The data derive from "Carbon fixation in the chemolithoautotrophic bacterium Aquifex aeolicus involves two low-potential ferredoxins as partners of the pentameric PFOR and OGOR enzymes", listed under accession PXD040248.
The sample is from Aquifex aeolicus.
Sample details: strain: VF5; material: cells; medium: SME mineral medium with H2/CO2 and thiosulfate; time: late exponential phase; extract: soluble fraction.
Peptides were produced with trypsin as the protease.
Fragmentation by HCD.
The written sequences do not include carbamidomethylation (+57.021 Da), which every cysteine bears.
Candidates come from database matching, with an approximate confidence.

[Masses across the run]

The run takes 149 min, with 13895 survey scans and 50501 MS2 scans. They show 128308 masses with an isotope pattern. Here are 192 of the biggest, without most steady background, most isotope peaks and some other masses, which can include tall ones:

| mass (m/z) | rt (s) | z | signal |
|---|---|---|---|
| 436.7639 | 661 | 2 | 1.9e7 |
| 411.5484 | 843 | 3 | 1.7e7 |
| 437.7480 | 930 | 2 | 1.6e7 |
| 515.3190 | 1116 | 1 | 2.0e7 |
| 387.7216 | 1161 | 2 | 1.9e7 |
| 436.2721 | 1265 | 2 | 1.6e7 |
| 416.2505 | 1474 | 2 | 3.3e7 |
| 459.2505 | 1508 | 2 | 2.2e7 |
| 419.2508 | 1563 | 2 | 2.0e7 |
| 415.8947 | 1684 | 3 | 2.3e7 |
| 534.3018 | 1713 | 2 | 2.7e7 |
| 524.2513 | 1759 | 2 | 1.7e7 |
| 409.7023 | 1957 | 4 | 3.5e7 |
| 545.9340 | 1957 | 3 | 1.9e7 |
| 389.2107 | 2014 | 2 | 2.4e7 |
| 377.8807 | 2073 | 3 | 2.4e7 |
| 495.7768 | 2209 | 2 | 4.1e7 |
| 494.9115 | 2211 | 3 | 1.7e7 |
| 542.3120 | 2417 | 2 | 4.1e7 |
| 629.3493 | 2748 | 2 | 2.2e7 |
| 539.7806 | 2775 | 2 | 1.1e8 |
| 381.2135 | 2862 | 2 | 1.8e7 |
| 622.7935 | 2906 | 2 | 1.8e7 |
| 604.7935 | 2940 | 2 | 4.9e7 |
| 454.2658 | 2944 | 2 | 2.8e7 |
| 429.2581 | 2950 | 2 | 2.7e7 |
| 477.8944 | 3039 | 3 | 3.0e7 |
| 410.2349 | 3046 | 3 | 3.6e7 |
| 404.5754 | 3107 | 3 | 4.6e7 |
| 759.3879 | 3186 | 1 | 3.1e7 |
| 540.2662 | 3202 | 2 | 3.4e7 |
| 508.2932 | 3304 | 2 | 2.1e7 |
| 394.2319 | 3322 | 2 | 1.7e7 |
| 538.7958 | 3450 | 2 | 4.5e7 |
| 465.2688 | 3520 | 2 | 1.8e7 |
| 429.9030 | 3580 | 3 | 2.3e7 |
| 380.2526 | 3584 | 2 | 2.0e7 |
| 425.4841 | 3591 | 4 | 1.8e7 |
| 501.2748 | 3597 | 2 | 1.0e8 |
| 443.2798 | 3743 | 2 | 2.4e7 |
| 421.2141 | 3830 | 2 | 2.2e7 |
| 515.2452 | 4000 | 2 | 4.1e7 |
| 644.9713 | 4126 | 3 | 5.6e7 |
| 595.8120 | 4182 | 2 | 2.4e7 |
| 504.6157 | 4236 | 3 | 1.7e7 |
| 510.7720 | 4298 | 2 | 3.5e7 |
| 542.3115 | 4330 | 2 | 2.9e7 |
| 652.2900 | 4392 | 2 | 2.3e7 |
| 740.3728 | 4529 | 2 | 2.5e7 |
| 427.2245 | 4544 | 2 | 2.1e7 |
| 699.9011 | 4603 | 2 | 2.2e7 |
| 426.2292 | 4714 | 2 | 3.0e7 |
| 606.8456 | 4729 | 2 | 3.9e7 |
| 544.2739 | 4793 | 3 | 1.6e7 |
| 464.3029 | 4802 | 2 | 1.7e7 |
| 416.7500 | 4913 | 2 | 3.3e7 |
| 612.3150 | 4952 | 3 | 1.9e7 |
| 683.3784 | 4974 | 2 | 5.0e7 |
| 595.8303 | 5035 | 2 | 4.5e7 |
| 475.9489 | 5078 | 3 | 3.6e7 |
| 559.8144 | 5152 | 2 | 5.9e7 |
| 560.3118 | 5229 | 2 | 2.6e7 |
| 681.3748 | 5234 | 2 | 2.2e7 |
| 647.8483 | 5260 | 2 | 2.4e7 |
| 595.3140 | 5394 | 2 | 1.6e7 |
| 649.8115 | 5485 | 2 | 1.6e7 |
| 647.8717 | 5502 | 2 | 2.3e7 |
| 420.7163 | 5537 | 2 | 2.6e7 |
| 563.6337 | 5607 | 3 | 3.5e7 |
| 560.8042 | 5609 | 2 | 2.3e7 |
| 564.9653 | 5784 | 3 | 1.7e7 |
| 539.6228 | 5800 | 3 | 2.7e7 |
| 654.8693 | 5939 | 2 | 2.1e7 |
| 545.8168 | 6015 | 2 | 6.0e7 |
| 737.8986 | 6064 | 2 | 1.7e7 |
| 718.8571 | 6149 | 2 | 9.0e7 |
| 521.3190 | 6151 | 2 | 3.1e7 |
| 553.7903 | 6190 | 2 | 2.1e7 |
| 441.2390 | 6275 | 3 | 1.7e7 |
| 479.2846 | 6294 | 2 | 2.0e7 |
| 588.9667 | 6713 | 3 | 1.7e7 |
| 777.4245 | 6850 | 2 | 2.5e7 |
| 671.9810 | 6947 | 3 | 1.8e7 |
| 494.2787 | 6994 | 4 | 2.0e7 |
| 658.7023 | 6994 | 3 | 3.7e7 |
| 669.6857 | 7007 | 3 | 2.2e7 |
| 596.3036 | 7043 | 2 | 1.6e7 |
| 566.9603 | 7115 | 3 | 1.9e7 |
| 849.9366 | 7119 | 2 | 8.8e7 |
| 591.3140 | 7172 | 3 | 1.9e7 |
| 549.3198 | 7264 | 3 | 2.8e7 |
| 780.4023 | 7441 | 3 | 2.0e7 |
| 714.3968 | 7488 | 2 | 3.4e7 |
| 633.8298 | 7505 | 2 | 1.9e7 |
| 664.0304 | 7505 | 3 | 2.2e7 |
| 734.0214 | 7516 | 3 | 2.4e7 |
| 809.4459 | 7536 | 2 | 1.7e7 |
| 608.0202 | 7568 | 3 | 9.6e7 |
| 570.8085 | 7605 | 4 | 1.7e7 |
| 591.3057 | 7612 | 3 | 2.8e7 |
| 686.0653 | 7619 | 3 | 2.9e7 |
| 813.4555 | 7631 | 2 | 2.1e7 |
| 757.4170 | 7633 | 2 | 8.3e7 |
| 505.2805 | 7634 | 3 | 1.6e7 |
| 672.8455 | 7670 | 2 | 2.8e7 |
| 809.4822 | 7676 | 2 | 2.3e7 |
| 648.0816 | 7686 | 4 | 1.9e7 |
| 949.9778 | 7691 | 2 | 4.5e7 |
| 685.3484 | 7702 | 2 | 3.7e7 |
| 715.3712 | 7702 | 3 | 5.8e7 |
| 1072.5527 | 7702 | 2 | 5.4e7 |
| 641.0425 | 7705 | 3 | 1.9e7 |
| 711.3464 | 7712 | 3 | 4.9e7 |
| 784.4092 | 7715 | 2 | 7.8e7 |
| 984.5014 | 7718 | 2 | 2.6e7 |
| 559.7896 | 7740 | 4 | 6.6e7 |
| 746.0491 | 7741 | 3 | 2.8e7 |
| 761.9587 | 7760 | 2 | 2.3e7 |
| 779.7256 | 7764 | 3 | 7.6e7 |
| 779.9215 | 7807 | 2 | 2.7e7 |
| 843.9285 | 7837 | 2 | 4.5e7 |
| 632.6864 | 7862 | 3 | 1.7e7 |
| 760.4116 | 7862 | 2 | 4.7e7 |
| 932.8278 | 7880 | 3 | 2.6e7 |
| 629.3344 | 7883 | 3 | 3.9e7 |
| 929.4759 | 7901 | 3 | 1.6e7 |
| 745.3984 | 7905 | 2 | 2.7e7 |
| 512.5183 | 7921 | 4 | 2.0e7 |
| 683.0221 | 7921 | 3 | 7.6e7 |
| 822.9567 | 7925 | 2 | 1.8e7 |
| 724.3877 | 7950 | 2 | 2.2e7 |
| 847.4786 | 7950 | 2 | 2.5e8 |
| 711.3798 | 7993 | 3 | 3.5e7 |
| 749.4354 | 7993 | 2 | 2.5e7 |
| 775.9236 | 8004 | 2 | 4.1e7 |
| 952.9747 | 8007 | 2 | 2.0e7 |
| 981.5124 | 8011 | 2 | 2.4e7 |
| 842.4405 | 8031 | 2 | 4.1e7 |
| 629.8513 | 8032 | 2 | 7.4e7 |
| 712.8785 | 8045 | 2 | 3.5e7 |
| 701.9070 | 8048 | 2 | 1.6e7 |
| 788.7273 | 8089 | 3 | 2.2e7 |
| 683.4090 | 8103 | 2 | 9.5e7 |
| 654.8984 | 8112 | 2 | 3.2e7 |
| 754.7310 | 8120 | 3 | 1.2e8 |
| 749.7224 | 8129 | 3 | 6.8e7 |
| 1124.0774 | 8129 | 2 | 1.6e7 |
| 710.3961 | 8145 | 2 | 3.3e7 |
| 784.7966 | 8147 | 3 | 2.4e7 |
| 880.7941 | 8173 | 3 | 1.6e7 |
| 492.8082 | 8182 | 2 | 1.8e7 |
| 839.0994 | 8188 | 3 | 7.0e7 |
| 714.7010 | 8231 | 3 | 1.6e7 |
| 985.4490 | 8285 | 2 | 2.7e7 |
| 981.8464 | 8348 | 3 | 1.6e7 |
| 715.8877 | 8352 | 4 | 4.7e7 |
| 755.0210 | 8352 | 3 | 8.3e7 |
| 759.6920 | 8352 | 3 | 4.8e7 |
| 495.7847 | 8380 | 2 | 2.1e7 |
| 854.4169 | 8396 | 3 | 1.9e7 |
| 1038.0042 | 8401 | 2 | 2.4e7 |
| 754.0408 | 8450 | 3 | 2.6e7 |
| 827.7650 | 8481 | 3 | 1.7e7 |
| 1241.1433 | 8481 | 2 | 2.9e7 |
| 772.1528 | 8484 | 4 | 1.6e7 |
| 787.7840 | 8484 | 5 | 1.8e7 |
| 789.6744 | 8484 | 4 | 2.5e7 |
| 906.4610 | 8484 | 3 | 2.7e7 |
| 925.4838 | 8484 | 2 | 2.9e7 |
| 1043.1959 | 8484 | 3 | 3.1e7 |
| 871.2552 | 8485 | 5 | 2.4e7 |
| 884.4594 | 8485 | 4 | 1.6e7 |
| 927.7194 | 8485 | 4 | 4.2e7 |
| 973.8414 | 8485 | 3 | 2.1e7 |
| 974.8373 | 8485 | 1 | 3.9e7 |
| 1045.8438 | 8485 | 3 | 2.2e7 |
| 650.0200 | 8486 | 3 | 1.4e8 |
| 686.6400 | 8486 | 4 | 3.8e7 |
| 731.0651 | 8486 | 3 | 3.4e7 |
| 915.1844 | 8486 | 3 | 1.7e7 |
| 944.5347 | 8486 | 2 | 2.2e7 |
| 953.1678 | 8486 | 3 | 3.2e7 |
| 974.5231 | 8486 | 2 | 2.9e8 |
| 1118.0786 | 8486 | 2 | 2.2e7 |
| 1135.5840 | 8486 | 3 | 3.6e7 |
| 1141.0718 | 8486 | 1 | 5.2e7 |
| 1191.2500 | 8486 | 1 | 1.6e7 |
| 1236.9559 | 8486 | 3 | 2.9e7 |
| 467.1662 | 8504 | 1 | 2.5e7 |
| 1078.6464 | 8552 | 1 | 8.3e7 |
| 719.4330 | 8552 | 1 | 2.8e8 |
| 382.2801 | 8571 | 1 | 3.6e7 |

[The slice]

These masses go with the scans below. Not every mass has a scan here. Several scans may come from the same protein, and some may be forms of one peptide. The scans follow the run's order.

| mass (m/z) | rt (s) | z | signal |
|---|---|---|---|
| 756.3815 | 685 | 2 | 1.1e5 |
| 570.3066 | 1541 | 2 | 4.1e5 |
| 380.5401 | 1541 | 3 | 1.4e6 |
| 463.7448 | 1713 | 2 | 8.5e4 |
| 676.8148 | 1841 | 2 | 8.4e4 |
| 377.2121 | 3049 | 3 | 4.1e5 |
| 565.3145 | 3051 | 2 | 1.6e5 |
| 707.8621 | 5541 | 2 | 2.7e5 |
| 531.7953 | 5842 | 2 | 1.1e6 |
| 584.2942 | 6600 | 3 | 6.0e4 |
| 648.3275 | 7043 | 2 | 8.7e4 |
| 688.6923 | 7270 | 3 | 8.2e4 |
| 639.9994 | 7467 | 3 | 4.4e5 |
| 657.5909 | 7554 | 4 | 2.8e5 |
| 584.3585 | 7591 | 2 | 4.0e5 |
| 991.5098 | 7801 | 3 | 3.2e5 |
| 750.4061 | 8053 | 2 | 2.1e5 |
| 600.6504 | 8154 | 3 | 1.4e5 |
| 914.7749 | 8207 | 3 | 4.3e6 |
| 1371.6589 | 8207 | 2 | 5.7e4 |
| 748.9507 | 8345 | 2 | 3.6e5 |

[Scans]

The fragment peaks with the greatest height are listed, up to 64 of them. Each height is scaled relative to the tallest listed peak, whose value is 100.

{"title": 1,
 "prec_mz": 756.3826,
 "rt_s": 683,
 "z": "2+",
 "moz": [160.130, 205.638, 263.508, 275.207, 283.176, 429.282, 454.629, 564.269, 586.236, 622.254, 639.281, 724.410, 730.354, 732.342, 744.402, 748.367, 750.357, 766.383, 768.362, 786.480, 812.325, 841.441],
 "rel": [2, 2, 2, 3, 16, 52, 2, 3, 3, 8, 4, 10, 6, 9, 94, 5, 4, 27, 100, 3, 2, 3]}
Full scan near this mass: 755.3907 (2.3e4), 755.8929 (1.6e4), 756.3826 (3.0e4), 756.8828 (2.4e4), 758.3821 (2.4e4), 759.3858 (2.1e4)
First choice: no confident match

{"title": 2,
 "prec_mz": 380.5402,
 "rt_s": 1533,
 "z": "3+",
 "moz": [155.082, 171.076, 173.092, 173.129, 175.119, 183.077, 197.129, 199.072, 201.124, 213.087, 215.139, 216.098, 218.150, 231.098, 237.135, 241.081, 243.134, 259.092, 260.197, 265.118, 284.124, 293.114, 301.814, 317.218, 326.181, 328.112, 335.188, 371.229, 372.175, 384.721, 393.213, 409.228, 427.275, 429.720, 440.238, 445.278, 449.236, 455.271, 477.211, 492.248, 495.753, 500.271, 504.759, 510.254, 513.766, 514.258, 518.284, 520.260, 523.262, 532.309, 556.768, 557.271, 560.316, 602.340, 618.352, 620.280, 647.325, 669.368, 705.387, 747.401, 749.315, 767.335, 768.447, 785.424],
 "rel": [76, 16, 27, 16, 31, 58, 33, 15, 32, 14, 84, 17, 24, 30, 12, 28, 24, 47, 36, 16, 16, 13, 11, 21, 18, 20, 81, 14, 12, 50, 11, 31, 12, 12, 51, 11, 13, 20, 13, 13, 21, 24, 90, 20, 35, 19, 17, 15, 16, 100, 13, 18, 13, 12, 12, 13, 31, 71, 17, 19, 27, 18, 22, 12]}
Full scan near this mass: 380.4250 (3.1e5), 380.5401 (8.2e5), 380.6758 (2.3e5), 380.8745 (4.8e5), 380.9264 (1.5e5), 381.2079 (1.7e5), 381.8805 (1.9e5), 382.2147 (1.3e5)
First choice: LEEVHSQGLK [0.99]
Matched peaks:
y2	260.20
y3	317.22
y4	445.28
y5	532.31
y6	669.37
y6++	335.19
y7++	384.72
y9++	513.77
b2	243.13
b3	372.18
y6-H2O++	326.18
y8-H2O++	440.24
y9-H2O++	504.76
a2	215.14
int(SQ)	216.10
int(EE-CO)	231.10
int(VH)	237.14
int(EE-H2O)	241.08
int(EE)	259.09

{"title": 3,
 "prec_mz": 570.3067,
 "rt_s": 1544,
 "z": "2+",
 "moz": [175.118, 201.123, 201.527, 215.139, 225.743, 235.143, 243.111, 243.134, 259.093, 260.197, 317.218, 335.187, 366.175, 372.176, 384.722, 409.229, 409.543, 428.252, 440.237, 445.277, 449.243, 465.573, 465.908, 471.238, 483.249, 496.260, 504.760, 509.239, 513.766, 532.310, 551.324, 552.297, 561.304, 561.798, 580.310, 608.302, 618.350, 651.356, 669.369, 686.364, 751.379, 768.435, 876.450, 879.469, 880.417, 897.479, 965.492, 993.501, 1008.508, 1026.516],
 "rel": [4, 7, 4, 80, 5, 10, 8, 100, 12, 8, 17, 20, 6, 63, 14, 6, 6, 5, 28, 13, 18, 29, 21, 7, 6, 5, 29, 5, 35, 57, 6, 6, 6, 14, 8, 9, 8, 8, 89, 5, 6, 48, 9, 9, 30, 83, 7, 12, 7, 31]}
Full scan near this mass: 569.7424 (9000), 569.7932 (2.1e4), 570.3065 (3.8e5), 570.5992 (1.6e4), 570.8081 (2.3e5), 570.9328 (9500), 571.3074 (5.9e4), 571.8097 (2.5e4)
Same neutral mass as scan 2, in a different charge state and at about the same time. Shared peaks include that scan's y2, y3, y4, y5, y6, y6++, y7++ and y9++.
First choice: LEEVHSQGLK [0.99]
Matched peaks:
y2	260.20
y3	317.22
y4	445.28
y5	532.31
y6	669.37
y6++	335.19
y7	768.44
y7++	384.72
y8	897.48
y8++	449.24
y9	1026.52
y9++	513.77
b2	243.13
b3	372.18
b5	608.30
b8	880.42
b9	993.50
y4-NH3	428.25
y6-H2O	651.36
y8-H2O	879.47
y8-H2O++	440.24
y9-H2O	1008.51
y9-H2O++	504.76
a2	215.14
a5	580.31
prec-H2O++	561.30
prec-NH3++	561.80
int(EE)	259.09
int(EVH)	366.18

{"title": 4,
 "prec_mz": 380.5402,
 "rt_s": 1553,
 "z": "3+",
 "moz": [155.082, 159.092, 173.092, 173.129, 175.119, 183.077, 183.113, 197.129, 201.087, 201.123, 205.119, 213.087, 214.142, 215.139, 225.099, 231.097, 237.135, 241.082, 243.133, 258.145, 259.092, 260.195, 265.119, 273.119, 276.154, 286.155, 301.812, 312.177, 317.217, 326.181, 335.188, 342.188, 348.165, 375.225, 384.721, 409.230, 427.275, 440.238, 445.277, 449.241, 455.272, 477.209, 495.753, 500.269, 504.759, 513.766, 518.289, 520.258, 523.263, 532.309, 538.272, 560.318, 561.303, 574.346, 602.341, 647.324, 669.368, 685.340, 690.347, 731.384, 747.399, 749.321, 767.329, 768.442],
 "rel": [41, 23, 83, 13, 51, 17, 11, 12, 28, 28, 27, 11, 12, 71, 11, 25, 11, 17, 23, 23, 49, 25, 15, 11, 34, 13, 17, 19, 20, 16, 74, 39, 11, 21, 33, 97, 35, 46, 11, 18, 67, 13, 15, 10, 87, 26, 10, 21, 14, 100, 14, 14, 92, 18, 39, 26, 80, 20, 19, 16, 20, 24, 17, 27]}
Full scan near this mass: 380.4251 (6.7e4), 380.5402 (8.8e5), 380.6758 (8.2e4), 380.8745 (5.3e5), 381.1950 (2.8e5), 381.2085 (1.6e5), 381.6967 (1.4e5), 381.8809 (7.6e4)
Same precursor as scan 2 and at about the same time. Shared peaks include that scan's y2, y3, y4, y5, y6, y6++, y7++ and y9++.
First choice: LEEVHSQGLK [0.99]
Matched peaks:
y2	260.20
y3	317.22
y4	445.28
y5	532.31
y6	669.37
y6++	335.19
y7	768.44
y7++	384.72
y8++	449.24
y9++	513.77
b2	243.13
b6++	348.17
y5-NH3++	258.15
y6-H2O++	326.18
y8-H2O++	440.24
y9-H2O++	504.76
a2	215.14
int(SQG)	273.12
Probable co-eluting peptide: RQGIFEPHR (3+), giving y1 175.12, y2 312.18, b3 342.19, y3 409.23, b4 455.27, y4 538.27, b5 602.34, y5 685.34, b6 731.38

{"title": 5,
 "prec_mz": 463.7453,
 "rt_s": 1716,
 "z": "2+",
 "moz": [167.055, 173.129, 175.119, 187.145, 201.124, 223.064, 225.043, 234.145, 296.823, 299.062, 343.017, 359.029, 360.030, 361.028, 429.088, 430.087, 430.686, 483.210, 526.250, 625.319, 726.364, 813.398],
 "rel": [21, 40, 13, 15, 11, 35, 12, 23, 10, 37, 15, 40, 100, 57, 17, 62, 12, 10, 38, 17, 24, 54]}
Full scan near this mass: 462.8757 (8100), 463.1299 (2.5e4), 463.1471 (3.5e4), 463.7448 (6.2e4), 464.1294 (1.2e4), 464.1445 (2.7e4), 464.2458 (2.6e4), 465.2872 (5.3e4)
First choice: ISTVYESK [0.99]
Matched peaks:
y2	234.15
y4	526.25
y5	625.32
y6	726.36
y7	813.40
b2	201.12
a2	173.13

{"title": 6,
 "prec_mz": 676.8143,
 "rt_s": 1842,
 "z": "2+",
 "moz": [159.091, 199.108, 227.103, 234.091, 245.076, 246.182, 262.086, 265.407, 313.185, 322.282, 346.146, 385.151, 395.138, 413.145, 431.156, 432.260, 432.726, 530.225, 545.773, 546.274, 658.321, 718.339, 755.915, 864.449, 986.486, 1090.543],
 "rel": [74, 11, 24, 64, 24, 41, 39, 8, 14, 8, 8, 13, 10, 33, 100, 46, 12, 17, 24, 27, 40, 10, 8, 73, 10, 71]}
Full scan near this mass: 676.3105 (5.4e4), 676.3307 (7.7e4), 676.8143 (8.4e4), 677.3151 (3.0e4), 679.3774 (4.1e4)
First choice: unidentified

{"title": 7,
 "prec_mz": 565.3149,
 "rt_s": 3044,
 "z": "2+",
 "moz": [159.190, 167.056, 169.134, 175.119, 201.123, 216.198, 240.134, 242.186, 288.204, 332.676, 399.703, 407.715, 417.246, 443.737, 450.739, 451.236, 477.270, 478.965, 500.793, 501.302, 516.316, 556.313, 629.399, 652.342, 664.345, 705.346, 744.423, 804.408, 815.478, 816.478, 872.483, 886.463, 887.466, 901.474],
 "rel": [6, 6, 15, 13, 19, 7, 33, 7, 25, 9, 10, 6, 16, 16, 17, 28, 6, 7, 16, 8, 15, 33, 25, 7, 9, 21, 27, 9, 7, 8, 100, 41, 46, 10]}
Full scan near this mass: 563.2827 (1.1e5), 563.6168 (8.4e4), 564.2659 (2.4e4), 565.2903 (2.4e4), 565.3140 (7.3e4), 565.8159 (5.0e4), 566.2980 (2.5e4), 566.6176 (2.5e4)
First choice: EKGADIVELR [0.99]
Matched peaks:
y1	175.12
y2	288.20
y3	417.25
y4	516.32
y5	629.40
y6	744.42
y8	872.48
y9++	500.79
b2-H2O	240.13
prec-H2O++	556.31

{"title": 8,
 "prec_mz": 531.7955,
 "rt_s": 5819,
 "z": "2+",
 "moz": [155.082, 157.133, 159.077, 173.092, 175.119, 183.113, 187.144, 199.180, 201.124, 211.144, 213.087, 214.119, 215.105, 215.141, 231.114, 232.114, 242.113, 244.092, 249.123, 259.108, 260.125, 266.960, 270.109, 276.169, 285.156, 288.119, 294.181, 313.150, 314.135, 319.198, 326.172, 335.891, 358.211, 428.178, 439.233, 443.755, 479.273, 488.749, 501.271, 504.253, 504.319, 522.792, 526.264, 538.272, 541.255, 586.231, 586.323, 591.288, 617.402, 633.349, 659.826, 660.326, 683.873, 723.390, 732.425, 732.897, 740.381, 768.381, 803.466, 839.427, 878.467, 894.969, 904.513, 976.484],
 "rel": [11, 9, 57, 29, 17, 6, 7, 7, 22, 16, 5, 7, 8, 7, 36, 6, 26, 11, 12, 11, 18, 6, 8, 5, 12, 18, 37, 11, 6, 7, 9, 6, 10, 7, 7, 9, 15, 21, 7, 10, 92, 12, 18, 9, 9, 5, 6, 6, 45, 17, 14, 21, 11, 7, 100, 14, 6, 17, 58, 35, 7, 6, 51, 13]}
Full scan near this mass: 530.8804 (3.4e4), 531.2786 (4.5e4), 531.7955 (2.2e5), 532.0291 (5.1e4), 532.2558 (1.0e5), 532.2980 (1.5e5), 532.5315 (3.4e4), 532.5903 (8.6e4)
First choice: SATADLPLFK [0.99]
Matched peaks:
y2	294.18
y4	504.32
y5	617.40
y6	732.43
y7	803.47
y8	904.51
b2	159.08
b3	260.13
y8-H2O++	443.76
y9-H2O++	479.27
b3-H2O	242.11
b4-H2O	313.15
b5-H2O	428.18
prec-H2O++	522.79
int(AT-H2O)	155.08
int(AT)	173.09
int(LP)	211.14
int(TAD-H2O)	270.11
int(TAD)	288.12
int(DLP)	326.17
int(PLF)	358.21
Probable co-eluting peptide: EFGGEVHAEISYTR (3+), giving y1 175.12, y2 276.17, y3 439.23, y4 526.26, y7 839.43, y8 976.48

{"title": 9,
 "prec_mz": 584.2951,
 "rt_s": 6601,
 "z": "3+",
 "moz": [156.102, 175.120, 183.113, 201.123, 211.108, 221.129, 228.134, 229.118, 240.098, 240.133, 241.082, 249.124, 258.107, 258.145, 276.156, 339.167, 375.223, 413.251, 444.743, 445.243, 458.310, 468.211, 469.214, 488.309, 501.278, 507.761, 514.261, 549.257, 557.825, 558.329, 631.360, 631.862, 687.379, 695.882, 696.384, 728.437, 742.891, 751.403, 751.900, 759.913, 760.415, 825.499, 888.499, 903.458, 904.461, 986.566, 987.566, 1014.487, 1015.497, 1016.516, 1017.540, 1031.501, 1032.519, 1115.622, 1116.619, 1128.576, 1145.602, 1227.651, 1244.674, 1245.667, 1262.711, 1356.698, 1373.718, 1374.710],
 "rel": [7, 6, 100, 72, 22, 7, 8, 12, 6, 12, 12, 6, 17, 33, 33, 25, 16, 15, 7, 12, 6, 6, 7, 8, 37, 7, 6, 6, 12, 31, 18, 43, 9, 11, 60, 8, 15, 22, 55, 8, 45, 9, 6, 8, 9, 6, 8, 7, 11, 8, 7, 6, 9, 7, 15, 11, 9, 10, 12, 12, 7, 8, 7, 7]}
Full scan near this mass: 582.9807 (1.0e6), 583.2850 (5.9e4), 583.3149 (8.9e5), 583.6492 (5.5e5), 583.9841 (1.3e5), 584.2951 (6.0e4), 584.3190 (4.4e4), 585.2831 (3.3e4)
First choice: no reliable match

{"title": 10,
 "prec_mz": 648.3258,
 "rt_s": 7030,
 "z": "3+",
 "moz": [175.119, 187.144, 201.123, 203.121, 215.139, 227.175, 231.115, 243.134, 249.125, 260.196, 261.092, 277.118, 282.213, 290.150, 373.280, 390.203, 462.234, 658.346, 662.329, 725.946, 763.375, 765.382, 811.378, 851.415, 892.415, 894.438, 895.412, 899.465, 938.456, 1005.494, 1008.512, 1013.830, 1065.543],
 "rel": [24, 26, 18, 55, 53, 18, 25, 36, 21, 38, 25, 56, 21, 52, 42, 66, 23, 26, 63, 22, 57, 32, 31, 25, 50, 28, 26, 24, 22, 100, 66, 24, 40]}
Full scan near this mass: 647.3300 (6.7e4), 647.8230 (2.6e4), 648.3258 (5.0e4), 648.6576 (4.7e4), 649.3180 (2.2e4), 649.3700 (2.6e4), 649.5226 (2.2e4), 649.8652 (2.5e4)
First choice: no peptide assigned

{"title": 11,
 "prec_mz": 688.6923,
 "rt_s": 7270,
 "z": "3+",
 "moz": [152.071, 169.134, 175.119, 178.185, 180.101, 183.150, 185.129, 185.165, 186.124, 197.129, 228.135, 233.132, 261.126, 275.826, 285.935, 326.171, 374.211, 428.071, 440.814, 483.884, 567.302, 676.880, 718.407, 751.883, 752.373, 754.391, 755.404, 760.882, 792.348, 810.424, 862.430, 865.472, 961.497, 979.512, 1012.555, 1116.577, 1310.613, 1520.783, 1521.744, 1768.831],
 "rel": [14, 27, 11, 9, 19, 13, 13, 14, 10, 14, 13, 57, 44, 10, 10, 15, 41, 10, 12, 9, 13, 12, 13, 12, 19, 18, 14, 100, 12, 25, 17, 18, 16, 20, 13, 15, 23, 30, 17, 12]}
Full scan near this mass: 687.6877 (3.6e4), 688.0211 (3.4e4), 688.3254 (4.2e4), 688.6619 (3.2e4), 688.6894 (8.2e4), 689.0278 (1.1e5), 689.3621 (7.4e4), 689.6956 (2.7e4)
First choice: M[Oxidation]LIAVPLDDTNFSENLKK [0.90]
Matched peaks:
y6	718.41
y7	865.47
y8	979.51
y11	1310.61
y13	1520.78
y13++	760.88
y14++	810.42
b2	261.13
b3	374.21
y8-H2O	961.50
y13-H2O++	751.88
y13-NH3++	752.37
b2-CH4SO	197.13
a2	233.13
int(IA)	185.13
int(NL)	228.14
int(PLD)	326.17

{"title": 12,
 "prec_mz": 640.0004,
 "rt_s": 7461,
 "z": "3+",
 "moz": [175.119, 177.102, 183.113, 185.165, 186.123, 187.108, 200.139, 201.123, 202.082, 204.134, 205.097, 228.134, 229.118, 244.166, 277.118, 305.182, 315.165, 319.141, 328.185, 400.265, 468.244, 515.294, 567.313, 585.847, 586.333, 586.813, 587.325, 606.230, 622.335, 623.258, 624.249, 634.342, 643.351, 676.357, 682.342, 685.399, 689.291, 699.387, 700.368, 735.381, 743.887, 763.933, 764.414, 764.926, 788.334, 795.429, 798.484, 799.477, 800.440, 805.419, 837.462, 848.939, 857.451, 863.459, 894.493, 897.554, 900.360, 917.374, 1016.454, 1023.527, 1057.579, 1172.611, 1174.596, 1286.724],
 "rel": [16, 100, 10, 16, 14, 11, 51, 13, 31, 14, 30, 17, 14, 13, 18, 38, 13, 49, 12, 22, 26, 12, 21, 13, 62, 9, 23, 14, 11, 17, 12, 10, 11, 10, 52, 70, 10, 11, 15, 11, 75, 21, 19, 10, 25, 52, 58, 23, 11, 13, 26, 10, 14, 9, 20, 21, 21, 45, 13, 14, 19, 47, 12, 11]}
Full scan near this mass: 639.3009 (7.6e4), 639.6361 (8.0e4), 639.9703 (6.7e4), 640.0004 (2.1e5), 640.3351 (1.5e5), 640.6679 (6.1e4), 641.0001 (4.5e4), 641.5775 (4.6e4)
First choice: GFNISNIDCVIVADRPK [0.99]
Matched peaks:
y2	244.17
y3	400.27
y4	515.29
y5	586.33
y6	685.40
y7	798.48
y8	897.55
y9	1057.58
y10	1172.61
y10++	586.81
y11++	643.35
y12++	700.37
y13++	743.89
y15++	857.45
b2	205.10
b3	319.14
y11-H2O++	634.34
y13-NH3++	735.38
y15-NH3++	848.94
a2	177.10
int(IS-H2O)	183.11
int(NI-CO)	200.14
int(IS)	201.12
int(SN)	202.08
int(NI)	228.13
int(ID)	229.12
int(NIS)	315.17

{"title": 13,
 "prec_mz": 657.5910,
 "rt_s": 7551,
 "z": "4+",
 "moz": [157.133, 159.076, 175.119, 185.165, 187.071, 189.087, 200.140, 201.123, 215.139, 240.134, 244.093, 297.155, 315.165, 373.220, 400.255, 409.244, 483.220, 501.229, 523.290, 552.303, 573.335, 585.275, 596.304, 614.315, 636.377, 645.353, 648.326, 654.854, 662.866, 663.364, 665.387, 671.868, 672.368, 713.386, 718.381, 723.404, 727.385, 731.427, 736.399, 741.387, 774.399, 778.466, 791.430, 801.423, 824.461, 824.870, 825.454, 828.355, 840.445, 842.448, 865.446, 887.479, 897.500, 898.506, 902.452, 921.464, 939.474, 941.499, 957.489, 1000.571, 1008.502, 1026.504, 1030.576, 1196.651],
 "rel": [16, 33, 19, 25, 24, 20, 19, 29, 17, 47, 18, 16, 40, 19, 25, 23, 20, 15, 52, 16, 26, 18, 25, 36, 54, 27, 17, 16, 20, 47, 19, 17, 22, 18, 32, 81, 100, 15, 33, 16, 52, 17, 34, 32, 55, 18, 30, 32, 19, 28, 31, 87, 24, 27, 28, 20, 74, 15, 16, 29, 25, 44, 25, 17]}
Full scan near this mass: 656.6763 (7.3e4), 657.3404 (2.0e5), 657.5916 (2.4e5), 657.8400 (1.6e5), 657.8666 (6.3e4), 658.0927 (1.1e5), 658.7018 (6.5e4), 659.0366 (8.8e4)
First choice: EKGADIVELRVDQFSDTSLNYVK selected as M+1 [0.99]
Matched peaks:
y3	409.24
y4	523.29
y5	636.38
y6	723.40
y7	824.46
y8	939.47
y9	1026.50
y16++	957.49
b3	315.17
b5	501.23
b6	614.32
b7	713.39
b12++	663.36
b13++	727.39
y8-H2O	921.46
y9-H2O	1008.50
b2-H2O	240.13
b3-H2O	297.16
b5-H2O	483.22
b6-H2O	596.30
b12-NH3++	654.85
b13-H2O++	718.38
int(AD-CO)	159.08
int(AD)	187.07
int(TS)	189.09
int(SL)	201.12
int(DQ)	244.09

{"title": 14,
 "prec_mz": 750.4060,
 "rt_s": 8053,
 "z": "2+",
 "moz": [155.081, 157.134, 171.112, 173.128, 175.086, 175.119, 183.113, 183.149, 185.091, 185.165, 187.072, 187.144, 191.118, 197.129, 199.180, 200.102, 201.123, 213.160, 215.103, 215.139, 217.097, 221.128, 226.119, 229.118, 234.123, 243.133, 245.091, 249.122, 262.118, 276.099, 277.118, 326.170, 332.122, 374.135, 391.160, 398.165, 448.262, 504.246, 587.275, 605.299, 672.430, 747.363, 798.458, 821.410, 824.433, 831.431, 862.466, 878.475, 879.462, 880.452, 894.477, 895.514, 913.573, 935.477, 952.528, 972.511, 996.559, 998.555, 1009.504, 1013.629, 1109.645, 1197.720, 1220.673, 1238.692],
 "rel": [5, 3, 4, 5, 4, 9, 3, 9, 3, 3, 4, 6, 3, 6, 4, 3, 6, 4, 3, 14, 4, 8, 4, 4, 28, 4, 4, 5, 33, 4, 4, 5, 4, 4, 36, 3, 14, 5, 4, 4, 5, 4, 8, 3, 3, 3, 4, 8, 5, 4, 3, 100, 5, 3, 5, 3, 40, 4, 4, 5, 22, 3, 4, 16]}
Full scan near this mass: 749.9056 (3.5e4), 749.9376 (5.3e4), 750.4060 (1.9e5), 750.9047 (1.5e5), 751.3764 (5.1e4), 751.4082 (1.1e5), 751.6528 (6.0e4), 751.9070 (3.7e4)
First choice: NFELTPPNWIIR [0.99]
Matched peaks:
y1	175.12
y6	798.46
y7	895.51
y7++	448.26
y8	996.56
y9	1109.65
y10	1238.69
b2	262.12
b3	391.16
b4	504.25
b5	605.30
y7-NH3	878.48
y10-H2O	1220.67
b2-NH3	245.09
b3-NH3	374.14
b5-H2O	587.28
a2	234.12
int(LT-CO)	187.14
int(LT-H2O)	197.13
int(LT)	215.14
int(EL)	243.13
int(FE-CO)	249.12
int(FE)	277.12

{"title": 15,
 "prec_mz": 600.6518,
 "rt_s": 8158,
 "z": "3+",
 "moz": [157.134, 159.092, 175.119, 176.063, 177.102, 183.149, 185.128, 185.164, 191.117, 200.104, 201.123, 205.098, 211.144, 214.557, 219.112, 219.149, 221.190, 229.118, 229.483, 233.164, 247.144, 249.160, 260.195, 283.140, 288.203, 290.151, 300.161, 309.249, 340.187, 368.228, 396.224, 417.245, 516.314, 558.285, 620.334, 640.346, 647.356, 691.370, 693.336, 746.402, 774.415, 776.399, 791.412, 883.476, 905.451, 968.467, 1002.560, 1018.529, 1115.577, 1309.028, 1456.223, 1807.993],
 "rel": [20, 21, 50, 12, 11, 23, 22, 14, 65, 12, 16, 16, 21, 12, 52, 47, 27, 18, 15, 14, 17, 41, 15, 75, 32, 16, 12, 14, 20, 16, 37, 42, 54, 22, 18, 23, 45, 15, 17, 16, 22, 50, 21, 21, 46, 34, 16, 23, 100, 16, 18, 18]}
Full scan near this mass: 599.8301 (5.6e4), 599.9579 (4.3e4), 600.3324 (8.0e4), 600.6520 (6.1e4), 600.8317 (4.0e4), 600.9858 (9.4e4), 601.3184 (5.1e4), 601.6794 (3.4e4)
First choice: AFAPGQIPLEEMVELR [0.99]
Matched peaks:
y1	175.12
y2	288.20
y3	417.25
y4	516.31
y5	647.36
y6	776.40
y7	905.45
y8	1018.53
y9	1115.58
y9++	558.29
y14++	791.41
b2	219.11
b3	290.15
a2	191.12
int(IP-CO)	183.15
int(VE-CO)	201.12
int(IP)	211.14
int(VE)	229.12
int(PGQ)	283.14
int(PLE)	340.19
int(PGQI)	396.22

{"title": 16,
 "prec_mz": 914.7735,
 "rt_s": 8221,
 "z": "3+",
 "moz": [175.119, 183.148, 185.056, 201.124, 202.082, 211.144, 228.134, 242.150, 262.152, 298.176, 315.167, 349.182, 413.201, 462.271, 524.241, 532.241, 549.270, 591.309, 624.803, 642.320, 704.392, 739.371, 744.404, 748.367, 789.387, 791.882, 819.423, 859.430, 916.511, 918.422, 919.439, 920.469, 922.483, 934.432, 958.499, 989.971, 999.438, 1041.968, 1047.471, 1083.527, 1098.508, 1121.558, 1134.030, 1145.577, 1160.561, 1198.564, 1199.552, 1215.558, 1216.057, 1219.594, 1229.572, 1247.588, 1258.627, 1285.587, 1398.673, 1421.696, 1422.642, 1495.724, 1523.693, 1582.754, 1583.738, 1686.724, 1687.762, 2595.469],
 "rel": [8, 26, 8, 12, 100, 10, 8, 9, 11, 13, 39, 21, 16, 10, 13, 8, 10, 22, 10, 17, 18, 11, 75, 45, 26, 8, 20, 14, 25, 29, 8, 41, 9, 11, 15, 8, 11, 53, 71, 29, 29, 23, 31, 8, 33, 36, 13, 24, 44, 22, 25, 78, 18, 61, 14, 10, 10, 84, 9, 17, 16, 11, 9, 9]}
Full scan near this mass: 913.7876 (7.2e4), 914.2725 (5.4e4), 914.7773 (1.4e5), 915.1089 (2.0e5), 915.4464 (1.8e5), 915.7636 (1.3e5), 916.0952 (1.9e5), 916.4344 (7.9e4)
First choice: NREELFEELSPLSDYTDIELSSR [0.99]
Matched peaks:
y1	175.12
y2	262.15
y3	349.18
y4	462.27
y5	591.31
y6	704.39
y7	819.42
y8	920.47
y9	1083.53
y10	1198.56
y11	1285.59
y12	1398.67
y13	1495.72
y13++	748.37
y14	1582.75
y14++	791.88
b5	642.32
b6	789.39
b7	918.42
b8	1047.47
b8++	524.24
b9	1160.56
b10	1247.59
b10-H2O	1229.57
a10	1219.59
int(PL-CO)	183.15
int(LS)	201.12
int(PL)	211.14
int(LSP)	298.18
int(PLSD)	413.20

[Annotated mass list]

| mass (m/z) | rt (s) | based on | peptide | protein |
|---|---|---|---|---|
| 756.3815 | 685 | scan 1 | no label | - |
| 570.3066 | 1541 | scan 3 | LEEVHSQGLK | aroD |
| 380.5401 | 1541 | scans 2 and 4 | LEEVHSQGLK | aroD |
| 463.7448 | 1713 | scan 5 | ISTVYESK | folK |
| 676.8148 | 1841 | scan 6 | no label | - |
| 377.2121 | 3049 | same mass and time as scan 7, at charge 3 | EKGADIVELR | aroD |
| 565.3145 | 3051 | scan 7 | EKGADIVELR | aroD |
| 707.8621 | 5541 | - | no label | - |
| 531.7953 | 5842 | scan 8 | SATADLPLFK | hdrB1 |
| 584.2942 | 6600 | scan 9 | no label | - |
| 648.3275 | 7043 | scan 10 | no label | - |
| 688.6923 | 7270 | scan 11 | M[Oxidation]LIAVPLDDTNFSENLKK | aroD |
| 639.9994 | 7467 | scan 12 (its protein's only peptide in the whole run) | GFNISNIDCVIVADRPK | ispF (rests on one peptide) |
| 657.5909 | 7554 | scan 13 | EKGADIVELRVDQFSDTSLNYVK selected as M+1 | aroD |
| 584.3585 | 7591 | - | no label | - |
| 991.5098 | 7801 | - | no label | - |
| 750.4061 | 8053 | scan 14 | NFELTPPNWIIR | aroD |
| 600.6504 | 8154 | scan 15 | AFAPGQIPLEEMVELR | aroD |
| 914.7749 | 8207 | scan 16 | NREELFEELSPLSDYTDIELSSR | aroD |
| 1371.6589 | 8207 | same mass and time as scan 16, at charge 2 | NREELFEELSPLSDYTDIELSSR | aroD |
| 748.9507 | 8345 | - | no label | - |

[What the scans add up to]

- Scans 2, 3, 4, 7, 11, 13, 14, 15 and 16: 7 peptides of 3-dehydroquinate dehydratase (aroD, O66440). These scans cover residues 1-18, 21-43, 46-55, 72-94, 117-128 and 198-213 of its 219 residues.